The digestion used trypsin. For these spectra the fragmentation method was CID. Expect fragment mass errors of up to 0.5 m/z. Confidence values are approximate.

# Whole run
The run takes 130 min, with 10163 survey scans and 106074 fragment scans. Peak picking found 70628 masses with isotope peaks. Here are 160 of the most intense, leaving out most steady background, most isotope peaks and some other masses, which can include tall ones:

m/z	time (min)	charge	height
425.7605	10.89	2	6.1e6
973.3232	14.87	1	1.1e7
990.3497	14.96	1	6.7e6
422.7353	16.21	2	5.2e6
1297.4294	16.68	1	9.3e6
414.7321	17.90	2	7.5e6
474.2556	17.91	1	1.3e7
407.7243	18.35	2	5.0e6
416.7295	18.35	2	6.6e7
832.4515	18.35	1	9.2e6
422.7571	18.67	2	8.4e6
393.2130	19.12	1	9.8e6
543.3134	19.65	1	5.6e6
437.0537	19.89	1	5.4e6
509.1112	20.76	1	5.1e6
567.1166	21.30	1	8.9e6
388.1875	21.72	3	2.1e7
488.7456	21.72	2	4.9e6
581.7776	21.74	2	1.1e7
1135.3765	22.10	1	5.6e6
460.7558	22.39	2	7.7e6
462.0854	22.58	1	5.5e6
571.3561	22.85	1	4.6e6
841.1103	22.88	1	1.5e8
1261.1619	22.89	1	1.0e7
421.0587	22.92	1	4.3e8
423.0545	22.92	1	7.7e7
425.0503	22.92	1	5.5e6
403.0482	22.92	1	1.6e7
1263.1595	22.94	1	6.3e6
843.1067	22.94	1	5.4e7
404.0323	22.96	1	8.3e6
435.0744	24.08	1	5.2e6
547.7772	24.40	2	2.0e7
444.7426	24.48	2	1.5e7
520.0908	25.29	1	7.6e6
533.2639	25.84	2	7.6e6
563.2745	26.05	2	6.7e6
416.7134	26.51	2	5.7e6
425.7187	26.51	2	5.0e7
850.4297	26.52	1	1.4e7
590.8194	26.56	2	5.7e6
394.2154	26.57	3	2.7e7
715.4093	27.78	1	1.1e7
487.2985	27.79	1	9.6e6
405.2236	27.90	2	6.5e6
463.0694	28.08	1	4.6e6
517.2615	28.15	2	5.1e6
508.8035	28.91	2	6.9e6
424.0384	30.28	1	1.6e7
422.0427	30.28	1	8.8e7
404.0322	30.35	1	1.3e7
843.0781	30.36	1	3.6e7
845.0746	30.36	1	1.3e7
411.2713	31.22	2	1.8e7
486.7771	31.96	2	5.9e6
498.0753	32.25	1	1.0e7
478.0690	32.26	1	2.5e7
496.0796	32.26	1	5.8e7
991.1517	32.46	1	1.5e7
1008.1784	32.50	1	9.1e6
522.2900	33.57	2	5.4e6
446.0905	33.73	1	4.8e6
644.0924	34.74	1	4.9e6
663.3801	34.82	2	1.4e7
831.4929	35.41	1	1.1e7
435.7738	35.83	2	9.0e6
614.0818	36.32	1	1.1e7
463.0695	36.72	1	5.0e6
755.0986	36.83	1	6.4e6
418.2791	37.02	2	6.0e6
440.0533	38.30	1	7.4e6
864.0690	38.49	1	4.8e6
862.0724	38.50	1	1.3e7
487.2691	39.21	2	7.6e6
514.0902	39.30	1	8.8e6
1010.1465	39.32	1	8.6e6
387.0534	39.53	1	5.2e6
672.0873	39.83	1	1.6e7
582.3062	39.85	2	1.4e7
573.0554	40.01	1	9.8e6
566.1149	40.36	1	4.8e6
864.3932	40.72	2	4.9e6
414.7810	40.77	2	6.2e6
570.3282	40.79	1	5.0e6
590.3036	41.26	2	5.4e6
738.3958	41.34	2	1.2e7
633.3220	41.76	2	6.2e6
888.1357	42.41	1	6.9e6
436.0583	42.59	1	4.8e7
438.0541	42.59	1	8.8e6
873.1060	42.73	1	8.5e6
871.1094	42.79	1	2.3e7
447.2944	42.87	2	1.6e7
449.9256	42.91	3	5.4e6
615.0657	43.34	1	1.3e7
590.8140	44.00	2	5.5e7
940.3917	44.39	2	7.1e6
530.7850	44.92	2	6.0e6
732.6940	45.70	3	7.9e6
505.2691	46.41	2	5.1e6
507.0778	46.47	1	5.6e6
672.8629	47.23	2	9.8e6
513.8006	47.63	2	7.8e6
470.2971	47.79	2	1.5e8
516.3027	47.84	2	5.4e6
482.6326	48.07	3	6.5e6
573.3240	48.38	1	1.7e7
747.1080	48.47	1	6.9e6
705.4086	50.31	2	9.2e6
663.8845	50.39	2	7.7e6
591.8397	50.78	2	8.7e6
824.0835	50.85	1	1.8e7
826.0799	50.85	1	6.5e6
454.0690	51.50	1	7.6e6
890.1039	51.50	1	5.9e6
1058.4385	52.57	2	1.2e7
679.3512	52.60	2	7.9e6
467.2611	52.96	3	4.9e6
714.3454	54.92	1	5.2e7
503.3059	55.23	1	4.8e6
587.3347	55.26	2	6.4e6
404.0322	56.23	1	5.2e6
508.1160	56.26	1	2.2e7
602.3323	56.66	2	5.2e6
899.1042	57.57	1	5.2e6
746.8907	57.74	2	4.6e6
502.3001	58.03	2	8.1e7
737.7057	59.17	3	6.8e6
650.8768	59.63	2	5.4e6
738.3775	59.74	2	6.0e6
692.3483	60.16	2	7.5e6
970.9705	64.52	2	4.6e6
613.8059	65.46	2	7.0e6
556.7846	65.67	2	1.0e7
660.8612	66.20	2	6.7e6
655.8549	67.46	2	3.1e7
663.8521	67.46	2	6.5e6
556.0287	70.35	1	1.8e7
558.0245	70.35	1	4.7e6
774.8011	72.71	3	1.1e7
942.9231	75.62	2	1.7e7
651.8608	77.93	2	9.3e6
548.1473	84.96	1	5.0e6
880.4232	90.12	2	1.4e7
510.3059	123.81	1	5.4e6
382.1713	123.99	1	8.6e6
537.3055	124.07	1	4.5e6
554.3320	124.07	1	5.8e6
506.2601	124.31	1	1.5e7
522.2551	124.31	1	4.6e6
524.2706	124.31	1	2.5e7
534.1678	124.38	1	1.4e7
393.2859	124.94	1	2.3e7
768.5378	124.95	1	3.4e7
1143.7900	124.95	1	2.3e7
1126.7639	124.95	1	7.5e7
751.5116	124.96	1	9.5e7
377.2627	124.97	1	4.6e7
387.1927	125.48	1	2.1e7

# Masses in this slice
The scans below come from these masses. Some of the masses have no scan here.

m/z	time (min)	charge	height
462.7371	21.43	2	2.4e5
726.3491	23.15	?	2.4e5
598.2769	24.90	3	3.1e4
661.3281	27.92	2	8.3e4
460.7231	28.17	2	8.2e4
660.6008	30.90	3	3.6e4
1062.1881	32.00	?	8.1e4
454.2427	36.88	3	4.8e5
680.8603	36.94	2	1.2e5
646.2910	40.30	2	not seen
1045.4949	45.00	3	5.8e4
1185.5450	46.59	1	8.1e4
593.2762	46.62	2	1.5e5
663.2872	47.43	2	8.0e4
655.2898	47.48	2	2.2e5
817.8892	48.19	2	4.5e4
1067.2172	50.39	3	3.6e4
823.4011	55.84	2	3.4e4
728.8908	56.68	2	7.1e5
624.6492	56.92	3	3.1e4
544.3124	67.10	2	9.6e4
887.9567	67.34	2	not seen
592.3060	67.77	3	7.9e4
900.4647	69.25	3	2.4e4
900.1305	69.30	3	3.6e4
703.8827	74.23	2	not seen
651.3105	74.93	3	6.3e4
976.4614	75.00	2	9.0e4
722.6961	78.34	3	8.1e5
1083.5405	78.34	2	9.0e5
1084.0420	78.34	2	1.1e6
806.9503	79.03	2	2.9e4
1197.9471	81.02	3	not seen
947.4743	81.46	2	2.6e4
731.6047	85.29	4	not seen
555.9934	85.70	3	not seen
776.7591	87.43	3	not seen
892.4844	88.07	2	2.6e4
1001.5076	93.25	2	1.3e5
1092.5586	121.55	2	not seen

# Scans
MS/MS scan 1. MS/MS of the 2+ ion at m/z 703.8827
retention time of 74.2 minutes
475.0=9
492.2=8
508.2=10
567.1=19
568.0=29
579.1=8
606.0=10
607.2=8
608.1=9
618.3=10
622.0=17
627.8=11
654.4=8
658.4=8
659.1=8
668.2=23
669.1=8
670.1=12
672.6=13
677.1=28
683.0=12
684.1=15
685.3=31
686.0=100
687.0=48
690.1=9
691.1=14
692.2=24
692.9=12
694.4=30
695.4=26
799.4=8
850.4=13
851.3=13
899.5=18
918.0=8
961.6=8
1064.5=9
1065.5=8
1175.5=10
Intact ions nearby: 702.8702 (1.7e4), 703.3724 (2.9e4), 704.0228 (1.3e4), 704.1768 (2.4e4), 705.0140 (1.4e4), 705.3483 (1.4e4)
Fragment assignments: 685.3 = b_6, 694.4 = p-H2O 2+, 850.4 = y_7, 1064.5 = y_9
Potential peptides: {"ELVDVEQFLVSK with an M+1 precursor": "55%"}

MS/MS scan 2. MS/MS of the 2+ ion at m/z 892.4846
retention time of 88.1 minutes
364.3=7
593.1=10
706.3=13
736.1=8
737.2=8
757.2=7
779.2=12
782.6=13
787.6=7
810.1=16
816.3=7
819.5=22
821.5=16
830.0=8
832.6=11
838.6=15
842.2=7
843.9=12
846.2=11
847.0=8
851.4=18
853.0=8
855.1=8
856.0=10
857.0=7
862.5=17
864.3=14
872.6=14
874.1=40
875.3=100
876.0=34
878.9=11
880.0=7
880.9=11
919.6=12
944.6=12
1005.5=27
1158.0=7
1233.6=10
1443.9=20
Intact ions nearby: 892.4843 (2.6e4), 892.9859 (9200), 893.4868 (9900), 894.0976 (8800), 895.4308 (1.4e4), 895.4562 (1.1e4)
Fragment assignments: 364.3 = y_3, 593.1 = y_5, 706.3 = y_6, 779.2 = y_14 2+ or b_7, 819.5 = y_7, 1005.5 = y_9, 1233.6 = y_11, 1443.9 = y_13
Potential peptides: {"LNLPIDLSVILNDC(cam)GK": "90%"}

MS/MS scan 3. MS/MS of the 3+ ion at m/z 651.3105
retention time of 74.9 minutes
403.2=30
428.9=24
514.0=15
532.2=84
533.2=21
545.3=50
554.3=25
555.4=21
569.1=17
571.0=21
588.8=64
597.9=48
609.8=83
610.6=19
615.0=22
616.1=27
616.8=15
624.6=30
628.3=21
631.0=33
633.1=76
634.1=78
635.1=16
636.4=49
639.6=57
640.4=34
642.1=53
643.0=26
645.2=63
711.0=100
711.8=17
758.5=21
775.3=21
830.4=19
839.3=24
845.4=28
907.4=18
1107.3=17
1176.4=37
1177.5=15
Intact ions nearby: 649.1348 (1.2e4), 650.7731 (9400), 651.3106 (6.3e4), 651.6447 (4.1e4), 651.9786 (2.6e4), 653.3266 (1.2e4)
Fragment assignments: 403.2 = y_3, 532.2 = y_4, 533.2 = y_4 isotope, 545.3 = b_9-H2O 2+, 554.3 = b_9 2+, 588.8 = b_10-H2O 2+, 597.9 = b_10 2+, 628.3 = y_5-NH3, 645.2 = y_5, 711.0 = b_12 2+, 758.5 = y_6, 775.3 = b_13 2+, 839.3 = y_14 2+, 845.4 = y_7, 907.4 = b_7, 1107.3 = b_9
Potential peptides: {"DC(cam)FNQIESLSLLENNR": "90%"}

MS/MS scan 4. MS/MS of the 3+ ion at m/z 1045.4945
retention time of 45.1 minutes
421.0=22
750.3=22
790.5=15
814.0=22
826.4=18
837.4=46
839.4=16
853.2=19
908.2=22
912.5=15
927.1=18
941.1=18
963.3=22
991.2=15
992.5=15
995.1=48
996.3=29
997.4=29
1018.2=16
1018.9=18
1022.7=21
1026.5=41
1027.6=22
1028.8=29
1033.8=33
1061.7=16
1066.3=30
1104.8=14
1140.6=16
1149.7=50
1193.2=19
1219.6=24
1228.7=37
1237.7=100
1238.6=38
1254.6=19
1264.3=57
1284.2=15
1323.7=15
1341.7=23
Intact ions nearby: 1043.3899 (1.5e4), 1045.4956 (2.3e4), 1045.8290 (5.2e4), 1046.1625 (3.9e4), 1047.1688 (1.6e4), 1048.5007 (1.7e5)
Fragment assignments: 750.3 = y_8, 790.5 = b_18 2+, 814.0 = y_18 2+, 826.4 = b_9, 837.4 = y_9, 908.2 = y_10, 941.1 = b_21 2+, 992.5 = b_11-H2O, 995.1 = y_11, 1066.3 = y_12, 1140.6 = b_26-H2O 2+, 1149.7 = b_26 2+, 1193.2 = b_27 2+, 1219.6 = b_28-H2O 2+, 1228.7 = b_28 2+, 1254.6 = y_14 or y_28 2+, 1264.3 = b_29 2+, 1341.7 = y_15
Potential peptides: {"KGPSAGEQAPSTPSAAAADVSSTASASAAGTSTDK": "90%"}

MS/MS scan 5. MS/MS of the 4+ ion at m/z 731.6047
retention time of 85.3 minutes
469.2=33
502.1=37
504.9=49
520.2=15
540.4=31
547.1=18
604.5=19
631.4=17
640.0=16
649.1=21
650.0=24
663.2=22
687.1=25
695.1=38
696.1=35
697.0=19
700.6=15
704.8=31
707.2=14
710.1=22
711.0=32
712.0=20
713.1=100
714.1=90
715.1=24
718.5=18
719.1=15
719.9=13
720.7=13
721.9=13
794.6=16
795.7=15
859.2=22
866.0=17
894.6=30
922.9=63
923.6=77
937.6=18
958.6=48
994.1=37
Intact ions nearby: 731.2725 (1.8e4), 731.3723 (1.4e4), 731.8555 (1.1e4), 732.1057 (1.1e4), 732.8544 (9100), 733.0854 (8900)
Fragment assignments: 713.1 = y_13 2+, 794.6 = y_14 2+, 859.2 = y_15 2+, 894.6 = y_16 2+, 922.9 = y_17 2+, 958.6 = y_18 2+, 994.1 = y_19 2+
Potential peptides: {"NPEEIPWAAAGAEYVVESTGVFTDKDK": "90%"}

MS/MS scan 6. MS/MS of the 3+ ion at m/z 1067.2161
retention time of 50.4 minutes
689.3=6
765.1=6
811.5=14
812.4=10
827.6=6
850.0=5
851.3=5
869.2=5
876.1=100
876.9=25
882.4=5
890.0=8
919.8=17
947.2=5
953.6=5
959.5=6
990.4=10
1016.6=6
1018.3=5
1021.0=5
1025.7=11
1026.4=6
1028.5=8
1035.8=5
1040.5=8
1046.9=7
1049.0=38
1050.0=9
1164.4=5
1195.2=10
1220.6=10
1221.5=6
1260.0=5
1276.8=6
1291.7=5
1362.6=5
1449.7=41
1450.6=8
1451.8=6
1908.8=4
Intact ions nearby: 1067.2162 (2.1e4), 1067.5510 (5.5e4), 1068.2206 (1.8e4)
Fragment assignments: 811.5 = y_9, 827.6 = y_19 2+, 876.1 = y_20 2+, 882.4 = y_10, 919.8 = y_21 2+ or b_19 2+, 953.6 = y_11, 990.4 = b_21 2+ or y_23 2+, 1026.4 = y_24 2+, 1195.2 = b_26 2+, 1220.6 = b_12 or y_14, 1260.0 = y_29 2+, 1362.6 = b_14, 1449.7 = b_15, 1450.6 = b_15 isotope, 1908.8 = b_20
Potential peptides: {"QPEQQAPAPSDAAASPPPPAAPVAAAPAPVAAGTK": "90%"}

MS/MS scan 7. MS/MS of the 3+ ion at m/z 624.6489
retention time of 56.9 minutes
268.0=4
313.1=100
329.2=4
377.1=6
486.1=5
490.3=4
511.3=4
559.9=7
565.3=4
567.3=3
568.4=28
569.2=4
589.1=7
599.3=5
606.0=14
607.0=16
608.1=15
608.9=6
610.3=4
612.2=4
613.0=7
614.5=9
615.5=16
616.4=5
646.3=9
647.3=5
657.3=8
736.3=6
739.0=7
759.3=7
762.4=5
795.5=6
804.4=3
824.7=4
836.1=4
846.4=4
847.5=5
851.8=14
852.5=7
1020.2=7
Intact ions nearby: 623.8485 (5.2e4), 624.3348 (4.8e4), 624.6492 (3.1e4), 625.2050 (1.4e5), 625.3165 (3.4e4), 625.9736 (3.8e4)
Fragment assignments: 759.3 = y_15 2+, 851.8 = b_8 or y_8
Potential peptides: {"QVQSVDPPGLSSFNSGPR": "40%"}

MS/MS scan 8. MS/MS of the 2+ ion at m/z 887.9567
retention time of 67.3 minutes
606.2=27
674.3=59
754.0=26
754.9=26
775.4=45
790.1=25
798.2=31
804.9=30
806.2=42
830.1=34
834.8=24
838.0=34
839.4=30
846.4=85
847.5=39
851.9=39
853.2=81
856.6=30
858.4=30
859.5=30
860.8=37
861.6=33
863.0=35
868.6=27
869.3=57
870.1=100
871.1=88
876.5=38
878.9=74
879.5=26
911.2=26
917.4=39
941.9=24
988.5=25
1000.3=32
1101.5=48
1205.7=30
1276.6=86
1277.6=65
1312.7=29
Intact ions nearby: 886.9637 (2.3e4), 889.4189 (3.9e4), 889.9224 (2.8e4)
Fragment assignments: 674.3 = y_6, 775.4 = y_7, 846.4 = y_8, 847.5 = y_8 isotope, 858.4 = b_9, 878.9 = p-H2O 2+, 917.4 = y_9, 988.5 = y_10, 1000.3 = b_11, 1101.5 = b_12
Potential peptides: {"SAAVETVEAAATGELLDK": "85%"}

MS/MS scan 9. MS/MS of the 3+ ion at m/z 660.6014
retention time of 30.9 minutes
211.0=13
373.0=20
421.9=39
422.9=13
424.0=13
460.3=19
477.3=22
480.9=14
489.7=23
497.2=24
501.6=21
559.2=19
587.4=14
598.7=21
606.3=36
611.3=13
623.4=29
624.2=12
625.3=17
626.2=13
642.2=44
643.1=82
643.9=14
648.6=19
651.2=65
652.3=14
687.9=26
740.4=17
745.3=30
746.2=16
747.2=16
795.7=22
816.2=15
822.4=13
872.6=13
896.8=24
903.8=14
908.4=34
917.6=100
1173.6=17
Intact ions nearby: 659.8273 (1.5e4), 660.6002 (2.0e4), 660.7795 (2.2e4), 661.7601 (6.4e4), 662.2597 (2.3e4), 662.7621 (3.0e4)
Fragment assignments: 460.3 = y_4-NH3, 477.3 = y_4, 480.9 = y_8-H2O 2+, 489.7 = y_8 2+, 501.6 = b_9 2+, 559.2 = b_10 2+, 606.3 = y_5, 623.4 = b_11 2+, 687.9 = b_12 2+, 745.3 = b_6, 746.2 = b_6 isotope, 747.2 = y_13 2+, 908.4 = b_16-H2O 2+ or y_16 2+, 917.6 = b_16 2+
Potential peptides: {"YAHDEEAADDQEESGWK": "99%"}

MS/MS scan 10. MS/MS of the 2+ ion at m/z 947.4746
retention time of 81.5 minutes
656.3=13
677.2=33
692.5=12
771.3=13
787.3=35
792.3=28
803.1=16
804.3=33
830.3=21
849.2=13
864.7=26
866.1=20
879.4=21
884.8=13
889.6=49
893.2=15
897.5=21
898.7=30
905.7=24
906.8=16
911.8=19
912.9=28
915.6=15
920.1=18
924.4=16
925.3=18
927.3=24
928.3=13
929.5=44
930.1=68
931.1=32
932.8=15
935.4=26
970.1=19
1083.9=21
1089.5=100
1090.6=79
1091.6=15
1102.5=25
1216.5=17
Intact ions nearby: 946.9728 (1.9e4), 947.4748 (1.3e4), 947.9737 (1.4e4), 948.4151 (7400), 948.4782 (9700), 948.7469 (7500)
Fragment assignments: 677.2 = y_5, 787.3 = b_7-NH3, 792.3 = y_6, 804.3 = b_7, 1089.5 = y_9, 1090.6 = y_9 isotope, 1216.5 = b_11
Potential peptides: {"SNFLNDLPSLDPELYR with an M+1 precursor": "55%"}

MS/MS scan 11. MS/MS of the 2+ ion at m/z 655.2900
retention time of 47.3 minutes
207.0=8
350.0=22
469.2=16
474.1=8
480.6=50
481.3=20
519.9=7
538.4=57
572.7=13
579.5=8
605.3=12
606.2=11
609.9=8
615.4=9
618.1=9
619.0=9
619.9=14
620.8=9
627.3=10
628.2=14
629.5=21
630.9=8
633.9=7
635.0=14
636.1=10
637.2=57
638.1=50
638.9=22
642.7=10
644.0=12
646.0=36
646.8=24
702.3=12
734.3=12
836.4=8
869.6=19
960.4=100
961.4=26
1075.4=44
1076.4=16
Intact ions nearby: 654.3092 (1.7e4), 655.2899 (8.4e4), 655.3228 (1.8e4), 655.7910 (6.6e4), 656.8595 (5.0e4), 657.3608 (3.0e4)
Fragment assignments: 207.0 = a_2, 350.0 = b_3, 474.1 = y_4, 480.6 = y_8 2+, 538.4 = y_9 2+, 605.3 = y_5, 619.9 = y_10 2+, 646.0 = p-H2O 2+, 734.3 = y_6, 836.4 = b_7, 960.4 = y_8, 961.4 = y_8 isotope, 1075.4 = y_9, 1076.4 = y_9 isotope
Potential peptides: {"AYDPEEMDALR": "99%"}

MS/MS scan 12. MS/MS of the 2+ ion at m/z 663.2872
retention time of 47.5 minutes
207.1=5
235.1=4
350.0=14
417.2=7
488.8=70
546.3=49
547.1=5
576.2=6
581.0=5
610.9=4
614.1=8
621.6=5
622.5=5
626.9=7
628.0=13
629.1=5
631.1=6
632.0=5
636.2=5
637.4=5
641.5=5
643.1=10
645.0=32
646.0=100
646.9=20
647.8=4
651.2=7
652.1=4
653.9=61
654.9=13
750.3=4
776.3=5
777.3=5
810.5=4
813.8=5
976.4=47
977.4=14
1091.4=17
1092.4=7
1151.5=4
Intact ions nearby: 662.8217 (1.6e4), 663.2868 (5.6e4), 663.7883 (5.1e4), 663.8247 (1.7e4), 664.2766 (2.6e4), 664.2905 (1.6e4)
Compared with scan 11, the neutral mass is about 15.99 Da heavier. Shared peaks include that scan's b_3. Moved by the same mass, divided by the ion's charge: scan 11's y_6 to 750.3, y_8 to 976.4, y_8 2+ to 488.8, y_9 to 1091.4, y_9 2+ to 546.3.
Fragment assignments: 207.1 = a_2, 235.1 = b_2, 350.0 = b_3, 488.8 = y_8 2+, 546.3 = y_9 2+, 576.2 = b_5, 628.0 = y_10 2+, 653.9 = p-H2O 2+, 750.3 = y_6, 976.4 = y_8, 977.4 = y_8 isotope, 1091.4 = y_9, 1092.4 = y_9 isotope, 1151.5 = b_10
Potential peptides: {"AYDPEEM(ox)DALR": "99%"}

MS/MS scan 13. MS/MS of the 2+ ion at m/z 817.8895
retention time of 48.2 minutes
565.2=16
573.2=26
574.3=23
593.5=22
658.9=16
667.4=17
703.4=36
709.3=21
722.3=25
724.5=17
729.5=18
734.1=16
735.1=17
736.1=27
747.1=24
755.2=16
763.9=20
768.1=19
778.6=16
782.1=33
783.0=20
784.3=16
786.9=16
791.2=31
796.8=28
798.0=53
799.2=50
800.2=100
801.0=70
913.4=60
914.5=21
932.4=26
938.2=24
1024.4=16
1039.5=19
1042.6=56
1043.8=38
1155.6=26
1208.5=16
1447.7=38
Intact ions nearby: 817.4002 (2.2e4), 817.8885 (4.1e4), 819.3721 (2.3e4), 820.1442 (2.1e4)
Fragment assignments: 565.2 = a_5, 703.4 = y_7, 722.3 = b_6, 913.4 = y_9, 914.5 = y_9 isotope, 932.4 = b_8, 1042.6 = y_10, 1155.6 = y_11
Potential peptides: {"VC(cam)GYIEPLPSDAEGK": "90%"}

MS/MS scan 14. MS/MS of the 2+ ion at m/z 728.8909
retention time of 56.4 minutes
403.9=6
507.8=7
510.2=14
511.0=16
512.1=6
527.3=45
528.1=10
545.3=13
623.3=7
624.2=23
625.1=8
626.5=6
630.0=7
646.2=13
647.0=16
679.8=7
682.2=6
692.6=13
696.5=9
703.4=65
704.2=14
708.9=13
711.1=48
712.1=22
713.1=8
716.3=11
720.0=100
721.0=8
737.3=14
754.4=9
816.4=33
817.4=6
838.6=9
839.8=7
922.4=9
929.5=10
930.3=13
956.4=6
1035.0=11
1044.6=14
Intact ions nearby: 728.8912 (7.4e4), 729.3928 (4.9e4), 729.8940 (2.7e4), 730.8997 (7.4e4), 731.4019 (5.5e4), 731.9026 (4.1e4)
Fragment assignments: 510.2 = b_5-H2O, 527.3 = y_5-H2O, 528.1 = y_5-H2O isotope, 545.3 = y_5, 623.3 = b_6-H2O, 624.2 = b_6-NH3, 625.1 = b_6-NH3 isotope, 646.2 = y_6, 703.4 = y_7, 704.2 = y_7 isotope, 720.0 = p-H2O 2+, 737.3 = b_7-NH3, 754.4 = b_7, 816.4 = y_8, 817.4 = y_8 isotope, 929.5 = y_9, 1044.6 = y_10
Potential peptides: {"QGNLDLIGTGALER": "90%"}

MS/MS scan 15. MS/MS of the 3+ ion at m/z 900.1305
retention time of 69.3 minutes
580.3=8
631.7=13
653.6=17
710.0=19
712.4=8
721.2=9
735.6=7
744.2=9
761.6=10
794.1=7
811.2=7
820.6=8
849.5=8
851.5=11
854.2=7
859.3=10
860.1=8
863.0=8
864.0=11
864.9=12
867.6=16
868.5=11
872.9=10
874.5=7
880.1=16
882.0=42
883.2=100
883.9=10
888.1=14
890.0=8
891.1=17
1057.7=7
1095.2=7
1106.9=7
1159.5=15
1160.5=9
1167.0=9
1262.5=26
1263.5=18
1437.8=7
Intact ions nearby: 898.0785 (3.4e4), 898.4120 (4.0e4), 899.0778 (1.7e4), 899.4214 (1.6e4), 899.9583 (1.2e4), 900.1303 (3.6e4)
Fragment assignments: 631.7 = y_12 2+, 653.6 = b_13-H2O 2+, 710.0 = b_14-H2O 2+, 811.2 = b_16 2+, 888.1 = b_18-H2O 2+, 1262.5 = y_12, 1263.5 = y_12 isotope
Potential peptides: {"ADGTLKPVVIELSLPSDGEGDTELSR": "60%"}

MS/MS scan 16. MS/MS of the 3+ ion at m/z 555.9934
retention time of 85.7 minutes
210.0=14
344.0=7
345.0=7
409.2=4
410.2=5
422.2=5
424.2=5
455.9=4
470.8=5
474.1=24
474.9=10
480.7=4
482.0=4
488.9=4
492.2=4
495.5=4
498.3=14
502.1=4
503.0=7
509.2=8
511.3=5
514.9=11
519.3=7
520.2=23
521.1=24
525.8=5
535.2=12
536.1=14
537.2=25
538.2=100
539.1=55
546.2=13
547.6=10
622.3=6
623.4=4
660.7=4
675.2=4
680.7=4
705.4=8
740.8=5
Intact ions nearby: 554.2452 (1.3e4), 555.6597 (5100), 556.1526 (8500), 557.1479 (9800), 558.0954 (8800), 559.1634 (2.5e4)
Fragment assignments: 422.2 = y_3, 424.2 = b_8 2+, 474.1 = y_8 2+, 480.7 = b_9 2+, 509.2 = b_10 2+, 520.2 = a_5, 535.2 = y_4, 622.3 = b_12 2+, 705.4 = y_6, 740.8 = y_13 2+
Potential peptides: {"LAVTYLGELGLLQFK with an M+1 precursor": "90%"}

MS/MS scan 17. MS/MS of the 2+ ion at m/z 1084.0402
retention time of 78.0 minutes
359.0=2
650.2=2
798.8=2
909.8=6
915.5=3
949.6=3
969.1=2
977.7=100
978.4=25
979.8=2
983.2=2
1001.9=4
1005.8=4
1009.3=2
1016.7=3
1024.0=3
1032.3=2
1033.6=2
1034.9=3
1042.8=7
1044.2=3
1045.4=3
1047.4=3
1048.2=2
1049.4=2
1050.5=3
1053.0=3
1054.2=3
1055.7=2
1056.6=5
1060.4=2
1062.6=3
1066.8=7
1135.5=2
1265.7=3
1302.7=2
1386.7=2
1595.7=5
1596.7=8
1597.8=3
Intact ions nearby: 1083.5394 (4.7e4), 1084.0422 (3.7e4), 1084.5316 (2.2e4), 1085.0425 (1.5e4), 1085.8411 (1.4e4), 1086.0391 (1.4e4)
Fragment assignments: 949.6 = y_8, 977.7 = y_17 2+, 1135.5 = y_10, 1386.7 = b_13-NH3, 1595.7 = y_14
Potential peptides: {"LVPFNPAYEDASVLWTESK with an M+1 precursor": "45%"}

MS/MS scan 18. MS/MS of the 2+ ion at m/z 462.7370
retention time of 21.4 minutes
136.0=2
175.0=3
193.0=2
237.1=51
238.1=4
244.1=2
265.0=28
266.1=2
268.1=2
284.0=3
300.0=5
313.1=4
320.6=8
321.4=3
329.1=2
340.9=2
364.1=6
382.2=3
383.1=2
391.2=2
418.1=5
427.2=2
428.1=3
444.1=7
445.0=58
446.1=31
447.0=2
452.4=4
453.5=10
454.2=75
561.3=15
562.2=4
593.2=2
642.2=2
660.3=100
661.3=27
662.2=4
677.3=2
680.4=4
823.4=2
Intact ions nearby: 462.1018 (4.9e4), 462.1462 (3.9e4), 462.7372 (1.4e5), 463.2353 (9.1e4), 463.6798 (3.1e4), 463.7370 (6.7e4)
Fragment assignments: 136.0 = imm Y, 237.1 = a_2, 244.1 = y_2, 265.0 = b_2, 364.1 = b_3, 453.5 = p-H2O 2+, 561.3 = y_5, 642.2 = y_6-H2O, 660.3 = y_6, 661.3 = y_6 isotope
Potential peptides: {"TYVDTTPK": "85%"}

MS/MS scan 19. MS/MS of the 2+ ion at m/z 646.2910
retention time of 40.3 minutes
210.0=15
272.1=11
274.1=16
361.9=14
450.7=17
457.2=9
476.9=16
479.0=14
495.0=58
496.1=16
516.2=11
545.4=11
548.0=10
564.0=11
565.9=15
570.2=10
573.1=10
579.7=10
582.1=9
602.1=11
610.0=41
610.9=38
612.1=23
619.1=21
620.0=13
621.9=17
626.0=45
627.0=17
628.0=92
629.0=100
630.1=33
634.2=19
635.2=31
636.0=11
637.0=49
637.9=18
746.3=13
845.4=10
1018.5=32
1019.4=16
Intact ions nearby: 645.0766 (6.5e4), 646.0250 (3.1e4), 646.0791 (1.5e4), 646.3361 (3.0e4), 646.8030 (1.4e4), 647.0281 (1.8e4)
Fragment assignments: 272.1 = y_2, 457.2 = y_4, 545.4 = b_4, 637.0 = p-H2O 2+, 746.3 = y_6, 845.4 = y_7
Potential peptides: {"MWQVC(cam)EANPR with an M+1 precursor": "55%"}

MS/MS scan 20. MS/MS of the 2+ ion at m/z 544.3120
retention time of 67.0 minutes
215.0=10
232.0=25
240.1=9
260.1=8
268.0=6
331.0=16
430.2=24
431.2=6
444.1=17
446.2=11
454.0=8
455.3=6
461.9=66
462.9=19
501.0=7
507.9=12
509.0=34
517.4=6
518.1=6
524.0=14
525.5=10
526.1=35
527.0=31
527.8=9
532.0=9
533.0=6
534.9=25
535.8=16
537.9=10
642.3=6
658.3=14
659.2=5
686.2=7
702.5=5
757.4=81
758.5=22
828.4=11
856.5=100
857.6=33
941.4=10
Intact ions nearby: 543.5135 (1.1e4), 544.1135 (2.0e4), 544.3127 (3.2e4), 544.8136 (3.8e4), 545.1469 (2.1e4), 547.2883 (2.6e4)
Fragment assignments: 232.0 = b_2, 260.1 = y_2, 331.0 = b_3, 430.2 = y_4, 431.2 = y_4 isotope, 446.2 = b_4, 509.0 = y_9 2+, 642.3 = y_6, 658.3 = b_6, 659.2 = b_6 isotope, 757.4 = y_7, 758.5 = y_7 isotope, 828.4 = b_8, 856.5 = y_8, 857.6 = y_8 isotope, 941.4 = b_9
Potential peptides: {"AC(cam)VDVLGLLK": "99%"}

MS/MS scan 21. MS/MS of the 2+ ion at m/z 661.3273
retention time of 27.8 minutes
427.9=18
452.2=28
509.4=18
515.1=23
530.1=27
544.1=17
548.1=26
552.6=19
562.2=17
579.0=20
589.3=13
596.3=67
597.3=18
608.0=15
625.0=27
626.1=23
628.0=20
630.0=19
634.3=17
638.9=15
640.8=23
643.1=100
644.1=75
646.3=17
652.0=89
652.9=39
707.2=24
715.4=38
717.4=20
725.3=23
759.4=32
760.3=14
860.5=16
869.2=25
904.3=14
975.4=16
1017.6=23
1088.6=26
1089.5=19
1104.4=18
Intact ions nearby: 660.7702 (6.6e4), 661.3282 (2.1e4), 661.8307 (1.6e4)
Fragment assignments: 427.9 = y_8 2+, 646.3 = y_6, 652.0 = p-H2O 2+, 717.4 = y_7, 904.3 = b_9, 1017.6 = b_10, 1088.6 = b_11, 1089.5 = b_11 isotope
Potential peptides: {"(pyro)-QAVADHANNLASK": "95%"}

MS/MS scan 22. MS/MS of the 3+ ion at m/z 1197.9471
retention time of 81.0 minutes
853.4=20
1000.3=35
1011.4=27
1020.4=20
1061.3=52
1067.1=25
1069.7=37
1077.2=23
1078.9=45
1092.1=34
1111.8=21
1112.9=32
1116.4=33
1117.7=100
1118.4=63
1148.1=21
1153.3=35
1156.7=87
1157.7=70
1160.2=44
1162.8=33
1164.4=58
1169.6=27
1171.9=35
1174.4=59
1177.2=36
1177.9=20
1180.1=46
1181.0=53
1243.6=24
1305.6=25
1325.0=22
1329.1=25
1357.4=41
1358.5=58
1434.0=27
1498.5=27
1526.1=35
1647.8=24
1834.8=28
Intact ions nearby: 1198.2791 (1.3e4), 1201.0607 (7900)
Fragment assignments: 853.4 = b_10, 1020.4 = y_20 2+, 1117.7 = y_22 2+, 1118.4 = b_23 2+, 1174.4 = y_23 2+, 1305.6 = y_25 2+, 1434.0 = y_28 2+, 1526.1 = y_30 2+
Potential peptides: {"DLVAAALAAGEFDLPPPPPPPTPAAEEPAKTDEPAK with an M+1 precursor": "60%"}

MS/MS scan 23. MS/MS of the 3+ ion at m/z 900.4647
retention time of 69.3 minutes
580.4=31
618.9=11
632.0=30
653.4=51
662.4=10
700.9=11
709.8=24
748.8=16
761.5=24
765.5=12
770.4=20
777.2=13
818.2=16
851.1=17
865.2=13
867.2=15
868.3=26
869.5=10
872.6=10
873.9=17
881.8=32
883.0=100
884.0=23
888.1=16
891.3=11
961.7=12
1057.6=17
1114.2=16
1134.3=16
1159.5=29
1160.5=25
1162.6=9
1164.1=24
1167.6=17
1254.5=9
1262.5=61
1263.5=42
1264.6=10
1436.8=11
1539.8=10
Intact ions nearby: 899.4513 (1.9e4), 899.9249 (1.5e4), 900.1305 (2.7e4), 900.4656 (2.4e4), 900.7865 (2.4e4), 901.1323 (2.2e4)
Fragment assignments: 618.9 = b_12 2+, 632.0 = y_12 2+, 653.4 = b_13-H2O 2+, 662.4 = b_13 2+, 765.5 = b_8-NH3, 777.2 = y_7, 868.3 = b_17 2+, 881.8 = b_9, 888.1 = b_18-H2O 2+, 961.7 = b_19 2+, 1162.6 = b_23 2+, 1262.5 = y_12, 1263.5 = y_12 isotope, 1436.8 = b_14
Potential peptides: {"ADGTLKPVVIELSLPSDGEGDTELSR with an M+1 precursor": "90%"}

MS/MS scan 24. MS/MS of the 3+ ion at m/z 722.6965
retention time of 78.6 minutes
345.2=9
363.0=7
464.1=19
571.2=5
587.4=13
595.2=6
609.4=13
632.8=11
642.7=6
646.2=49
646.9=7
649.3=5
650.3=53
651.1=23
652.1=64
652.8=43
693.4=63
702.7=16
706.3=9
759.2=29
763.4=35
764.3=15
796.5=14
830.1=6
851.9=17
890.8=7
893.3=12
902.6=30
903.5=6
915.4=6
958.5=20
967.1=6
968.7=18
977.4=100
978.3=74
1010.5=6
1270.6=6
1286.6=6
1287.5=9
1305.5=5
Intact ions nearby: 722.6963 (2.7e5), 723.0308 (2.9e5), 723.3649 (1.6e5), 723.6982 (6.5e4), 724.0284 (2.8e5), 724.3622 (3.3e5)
Fragment assignments: 345.2 = y_3-H2O, 363.0 = y_3, 464.1 = y_4, 571.2 = b_5, 609.4 = b_11 2+, 632.8 = y_11 2+, 650.3 = y_5, 651.1 = y_5 isotope, 652.8 = b_12 2+, 693.4 = b_13-H2O 2+, 702.7 = b_13 2+, 759.2 = b_14 2+, 763.4 = y_6, 764.3 = y_6 isotope, 851.9 = b_15 2+, 893.3 = b_16-H2O 2+, 902.6 = b_16 2+ or b_8, 958.5 = b_17-H2O 2+ or b_17-NH3 2+, 967.1 = b_17 2+, 968.7 = y_17-H2O 2+, 977.4 = y_17 2+, 1010.5 = b_18 2+, 1286.6 = b_12-H2O, 1287.5 = b_12-NH3
Potential peptides: {"LVPFNPAYEDASVLWTESK": "90%"}

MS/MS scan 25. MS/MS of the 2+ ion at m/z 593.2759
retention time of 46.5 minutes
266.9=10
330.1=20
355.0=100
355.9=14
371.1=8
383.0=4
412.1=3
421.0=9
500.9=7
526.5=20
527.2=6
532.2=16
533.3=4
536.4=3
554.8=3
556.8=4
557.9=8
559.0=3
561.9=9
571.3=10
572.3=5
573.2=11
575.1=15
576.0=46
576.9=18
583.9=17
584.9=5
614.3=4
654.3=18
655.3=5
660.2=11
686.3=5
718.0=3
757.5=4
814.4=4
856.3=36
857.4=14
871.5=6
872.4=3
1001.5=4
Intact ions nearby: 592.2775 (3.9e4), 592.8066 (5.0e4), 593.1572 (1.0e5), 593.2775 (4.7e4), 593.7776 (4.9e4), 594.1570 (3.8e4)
Fragment assignments: 330.1 = b_3 or y_3, 383.0 = b_4-H2O, 532.2 = b_5, 533.3 = b_5 isotope, 654.3 = y_6, 655.3 = y_6 isotope, 660.2 = b_6, 856.3 = y_8 or b_8
Potential peptides: {"EAEAMQPVPVD": "98%"}

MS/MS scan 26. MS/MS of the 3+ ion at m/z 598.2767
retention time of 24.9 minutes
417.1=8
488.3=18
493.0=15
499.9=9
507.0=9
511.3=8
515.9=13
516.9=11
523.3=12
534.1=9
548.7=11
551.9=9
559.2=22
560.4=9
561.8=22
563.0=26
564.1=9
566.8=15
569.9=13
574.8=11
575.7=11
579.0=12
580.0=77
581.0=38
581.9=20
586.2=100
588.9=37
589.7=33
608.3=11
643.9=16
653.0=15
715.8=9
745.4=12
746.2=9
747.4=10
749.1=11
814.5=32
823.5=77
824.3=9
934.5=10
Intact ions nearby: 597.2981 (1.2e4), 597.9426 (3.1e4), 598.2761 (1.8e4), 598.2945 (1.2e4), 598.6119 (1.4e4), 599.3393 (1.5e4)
Fragment assignments: 488.3 = y_5, 523.3 = b_10 2+, 559.2 = y_6, 566.8 = b_11 2+, 653.0 = b_13 2+, 745.4 = b_15 2+, 747.4 = y_8, 814.5 = b_17-H2O 2+, 823.5 = b_17 2+
Potential peptides: {"EHAAYGDTAESTAGQGVK with an M+1 precursor": "90%"}

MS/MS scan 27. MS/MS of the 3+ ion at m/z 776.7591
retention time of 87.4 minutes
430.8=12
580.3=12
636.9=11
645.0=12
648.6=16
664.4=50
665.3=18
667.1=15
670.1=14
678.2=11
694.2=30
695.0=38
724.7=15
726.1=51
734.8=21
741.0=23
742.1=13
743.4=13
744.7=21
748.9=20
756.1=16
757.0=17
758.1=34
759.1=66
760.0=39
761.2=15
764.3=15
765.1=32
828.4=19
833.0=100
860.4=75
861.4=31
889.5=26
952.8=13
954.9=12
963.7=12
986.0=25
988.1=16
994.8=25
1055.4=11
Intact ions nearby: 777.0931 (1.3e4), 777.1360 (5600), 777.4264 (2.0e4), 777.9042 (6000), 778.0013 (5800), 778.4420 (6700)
Fragment assignments: 430.8 = y_7 2+, 664.4 = b_6, 665.3 = b_6 isotope, 726.1 = b_14-H2O 2+, 833.0 = y_15 2+, 860.4 = y_7, 861.4 = y_7 isotope, 963.7 = b_9 or b_18 2+, 994.8 = y_18 2+
Potential peptides: {"LNLPILPTTTIGSFPQTMDLR": "90%"}

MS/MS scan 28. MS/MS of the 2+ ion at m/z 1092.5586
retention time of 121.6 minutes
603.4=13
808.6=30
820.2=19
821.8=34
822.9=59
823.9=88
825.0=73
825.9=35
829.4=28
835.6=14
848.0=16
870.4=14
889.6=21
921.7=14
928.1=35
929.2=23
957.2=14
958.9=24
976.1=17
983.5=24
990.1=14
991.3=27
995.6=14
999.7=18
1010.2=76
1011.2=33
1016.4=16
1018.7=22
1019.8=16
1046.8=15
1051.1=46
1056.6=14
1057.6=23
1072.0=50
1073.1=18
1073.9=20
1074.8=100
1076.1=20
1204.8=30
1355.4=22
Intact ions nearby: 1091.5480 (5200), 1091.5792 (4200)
Fragment assignments: 603.4 = y_6, 829.4 = y_8, 999.7 = y_10, 1057.6 = b_10, 1355.4 = b_13
Potential peptides: {"DVVGDTSGYYQGILLTLIGAE": "60%"}

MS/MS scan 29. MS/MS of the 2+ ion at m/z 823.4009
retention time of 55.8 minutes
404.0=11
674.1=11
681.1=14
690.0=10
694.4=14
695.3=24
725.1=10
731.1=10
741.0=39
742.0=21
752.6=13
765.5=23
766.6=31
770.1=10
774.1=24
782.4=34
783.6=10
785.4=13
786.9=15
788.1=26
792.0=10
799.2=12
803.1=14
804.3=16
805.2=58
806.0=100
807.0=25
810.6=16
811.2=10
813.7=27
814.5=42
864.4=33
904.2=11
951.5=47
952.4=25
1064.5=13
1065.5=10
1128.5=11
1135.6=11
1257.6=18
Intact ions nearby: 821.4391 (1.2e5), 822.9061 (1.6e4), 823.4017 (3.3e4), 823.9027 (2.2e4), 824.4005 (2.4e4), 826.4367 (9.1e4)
Fragment assignments: 694.4 = y_6, 695.3 = b_6, 741.0 = y_14-H2O 2+, 782.4 = b_7, 783.6 = b_7 isotope, 814.5 = p-H2O 2+, 864.4 = y_8, 951.5 = y_9, 1064.5 = y_10, 1065.5 = y_10 isotope, 1135.6 = y_11
Potential peptides: {"FAEYAISGLTETSEK": "90%"}

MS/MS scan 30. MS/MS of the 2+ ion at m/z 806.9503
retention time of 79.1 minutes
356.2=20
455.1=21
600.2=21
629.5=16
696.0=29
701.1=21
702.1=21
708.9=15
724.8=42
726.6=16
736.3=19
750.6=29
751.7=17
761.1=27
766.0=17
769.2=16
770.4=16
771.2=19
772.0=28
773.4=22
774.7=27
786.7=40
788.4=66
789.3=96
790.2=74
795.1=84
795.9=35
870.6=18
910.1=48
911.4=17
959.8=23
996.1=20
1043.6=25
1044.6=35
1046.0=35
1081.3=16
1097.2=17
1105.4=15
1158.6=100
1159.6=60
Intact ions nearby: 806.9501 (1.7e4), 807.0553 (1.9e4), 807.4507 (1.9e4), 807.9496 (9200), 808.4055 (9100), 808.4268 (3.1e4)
Fragment assignments: 356.2 = b_3, 455.1 = b_4, 629.5 = y_11 2+, 750.6 = y_13 2+, 770.4 = a_7, 911.4 = b_8, 1158.6 = y_10, 1159.6 = y_10 isotope
Potential peptides: {"LEIVPVFISVDPER": "30%", "ELLVDGPLM(ox)LVEIR": "5%"}
More than one sequence is compatible with the scan.

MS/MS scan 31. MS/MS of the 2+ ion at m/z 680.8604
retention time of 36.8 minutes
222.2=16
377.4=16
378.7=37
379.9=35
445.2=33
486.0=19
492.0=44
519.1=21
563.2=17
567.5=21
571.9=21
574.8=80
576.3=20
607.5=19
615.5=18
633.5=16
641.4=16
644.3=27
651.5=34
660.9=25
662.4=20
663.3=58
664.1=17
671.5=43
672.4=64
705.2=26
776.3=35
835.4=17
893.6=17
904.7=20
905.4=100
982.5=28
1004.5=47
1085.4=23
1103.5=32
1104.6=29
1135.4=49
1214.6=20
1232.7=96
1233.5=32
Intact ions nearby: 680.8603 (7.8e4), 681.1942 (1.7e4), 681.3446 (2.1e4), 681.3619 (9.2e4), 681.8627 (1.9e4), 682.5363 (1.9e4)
Fragment assignments: 445.2 = y_4, 671.5 = p-H2O 2+, 705.2 = y_6, 776.3 = y_7, 905.4 = y_8, 1004.5 = y_9, 1103.5 = y_10, 1214.6 = b_11, 1232.7 = y_11, 1233.5 = y_11 isotope
Potential peptides: {"KEVVEAMEGQLK": "99%"}

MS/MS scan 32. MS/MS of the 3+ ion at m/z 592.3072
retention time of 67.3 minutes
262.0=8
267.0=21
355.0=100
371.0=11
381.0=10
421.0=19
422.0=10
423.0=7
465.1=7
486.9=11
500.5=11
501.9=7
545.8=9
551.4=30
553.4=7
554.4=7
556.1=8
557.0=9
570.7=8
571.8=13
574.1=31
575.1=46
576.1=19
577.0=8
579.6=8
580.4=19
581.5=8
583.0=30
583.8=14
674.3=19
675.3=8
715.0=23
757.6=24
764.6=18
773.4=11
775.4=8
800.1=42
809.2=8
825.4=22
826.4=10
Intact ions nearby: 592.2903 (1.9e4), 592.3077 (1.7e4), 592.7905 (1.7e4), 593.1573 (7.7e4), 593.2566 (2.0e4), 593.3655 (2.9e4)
Fragment assignments: 262.0 = y_2, 465.1 = b_10 2+, 551.4 = b_12 2+, 674.3 = y_6, 675.3 = y_6 isotope, 757.6 = b_16 2+, 773.4 = y_15 2+, 775.4 = y_7, 800.1 = y_16-H2O 2+, 809.2 = y_16 2+
Potential peptides: {"SAAVETVEAAATGELLDK": "85%"}

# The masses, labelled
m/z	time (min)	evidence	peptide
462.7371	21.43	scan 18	TYVDTTPK
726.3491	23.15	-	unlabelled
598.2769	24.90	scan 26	EHAAYGDTAESTAGQGVK with an M+1 precursor
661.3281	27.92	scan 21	(pyro)-QAVADHANNLASK
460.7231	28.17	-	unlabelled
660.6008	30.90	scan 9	YAHDEEAADDQEESGWK
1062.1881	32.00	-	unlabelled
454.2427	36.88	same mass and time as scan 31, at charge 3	KEVVEAMEGQLK
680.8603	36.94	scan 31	KEVVEAMEGQLK
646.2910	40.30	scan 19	MWQVC(cam)EANPR with an M+1 precursor (uncertain)
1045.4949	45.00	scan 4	KGPSAGEQAPSTPSAAAADVSSTASASAAGTSTDK
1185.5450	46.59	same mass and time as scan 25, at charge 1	EAEAMQPVPVD
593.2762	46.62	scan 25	EAEAMQPVPVD
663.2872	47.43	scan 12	AYDPEEM(ox)DALR
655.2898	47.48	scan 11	AYDPEEMDALR
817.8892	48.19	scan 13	VC(cam)GYIEPLPSDAEGK
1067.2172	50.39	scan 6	QPEQQAPAPSDAAASPPPPAAPVAAAPAPVAAGTK
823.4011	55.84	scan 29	FAEYAISGLTETSEK
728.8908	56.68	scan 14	QGNLDLIGTGALER
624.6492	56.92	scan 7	QVQSVDPPGLSSFNSGPR (only a guess)
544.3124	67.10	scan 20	AC(cam)VDVLGLLK
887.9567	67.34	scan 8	SAAVETVEAAATGELLDK
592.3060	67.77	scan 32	SAAVETVEAAATGELLDK
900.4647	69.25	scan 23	ADGTLKPVVIELSLPSDGEGDTELSR with an M+1 precursor
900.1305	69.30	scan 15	ADGTLKPVVIELSLPSDGEGDTELSR (uncertain)
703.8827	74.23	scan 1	ELVDVEQFLVSK with an M+1 precursor (uncertain)
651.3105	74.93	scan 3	DC(cam)FNQIESLSLLENNR
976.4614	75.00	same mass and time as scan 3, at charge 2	DC(cam)FNQIESLSLLENNR
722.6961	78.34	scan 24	LVPFNPAYEDASVLWTESK
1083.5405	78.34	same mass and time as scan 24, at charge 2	LVPFNPAYEDASVLWTESK
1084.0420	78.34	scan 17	LVPFNPAYEDASVLWTESK with an M+1 precursor (only a guess)
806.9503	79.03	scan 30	LEIVPVFISVDPER (only a guess)
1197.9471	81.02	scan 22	DLVAAALAAGEFDLPPPPPPPTPAAEEPAKTDEPAK with an M+1 precursor (uncertain)
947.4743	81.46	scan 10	SNFLNDLPSLDPELYR with an M+1 precursor (uncertain)
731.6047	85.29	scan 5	NPEEIPWAAAGAEYVVESTGVFTDKDK
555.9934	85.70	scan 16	LAVTYLGELGLLQFK with an M+1 precursor
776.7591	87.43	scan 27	LNLPILPTTTIGSFPQTMDLR
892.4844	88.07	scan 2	LNLPIDLSVILNDC(cam)GK
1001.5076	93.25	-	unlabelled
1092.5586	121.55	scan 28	DVVGDTSGYYQGILLTLIGAE (uncertain)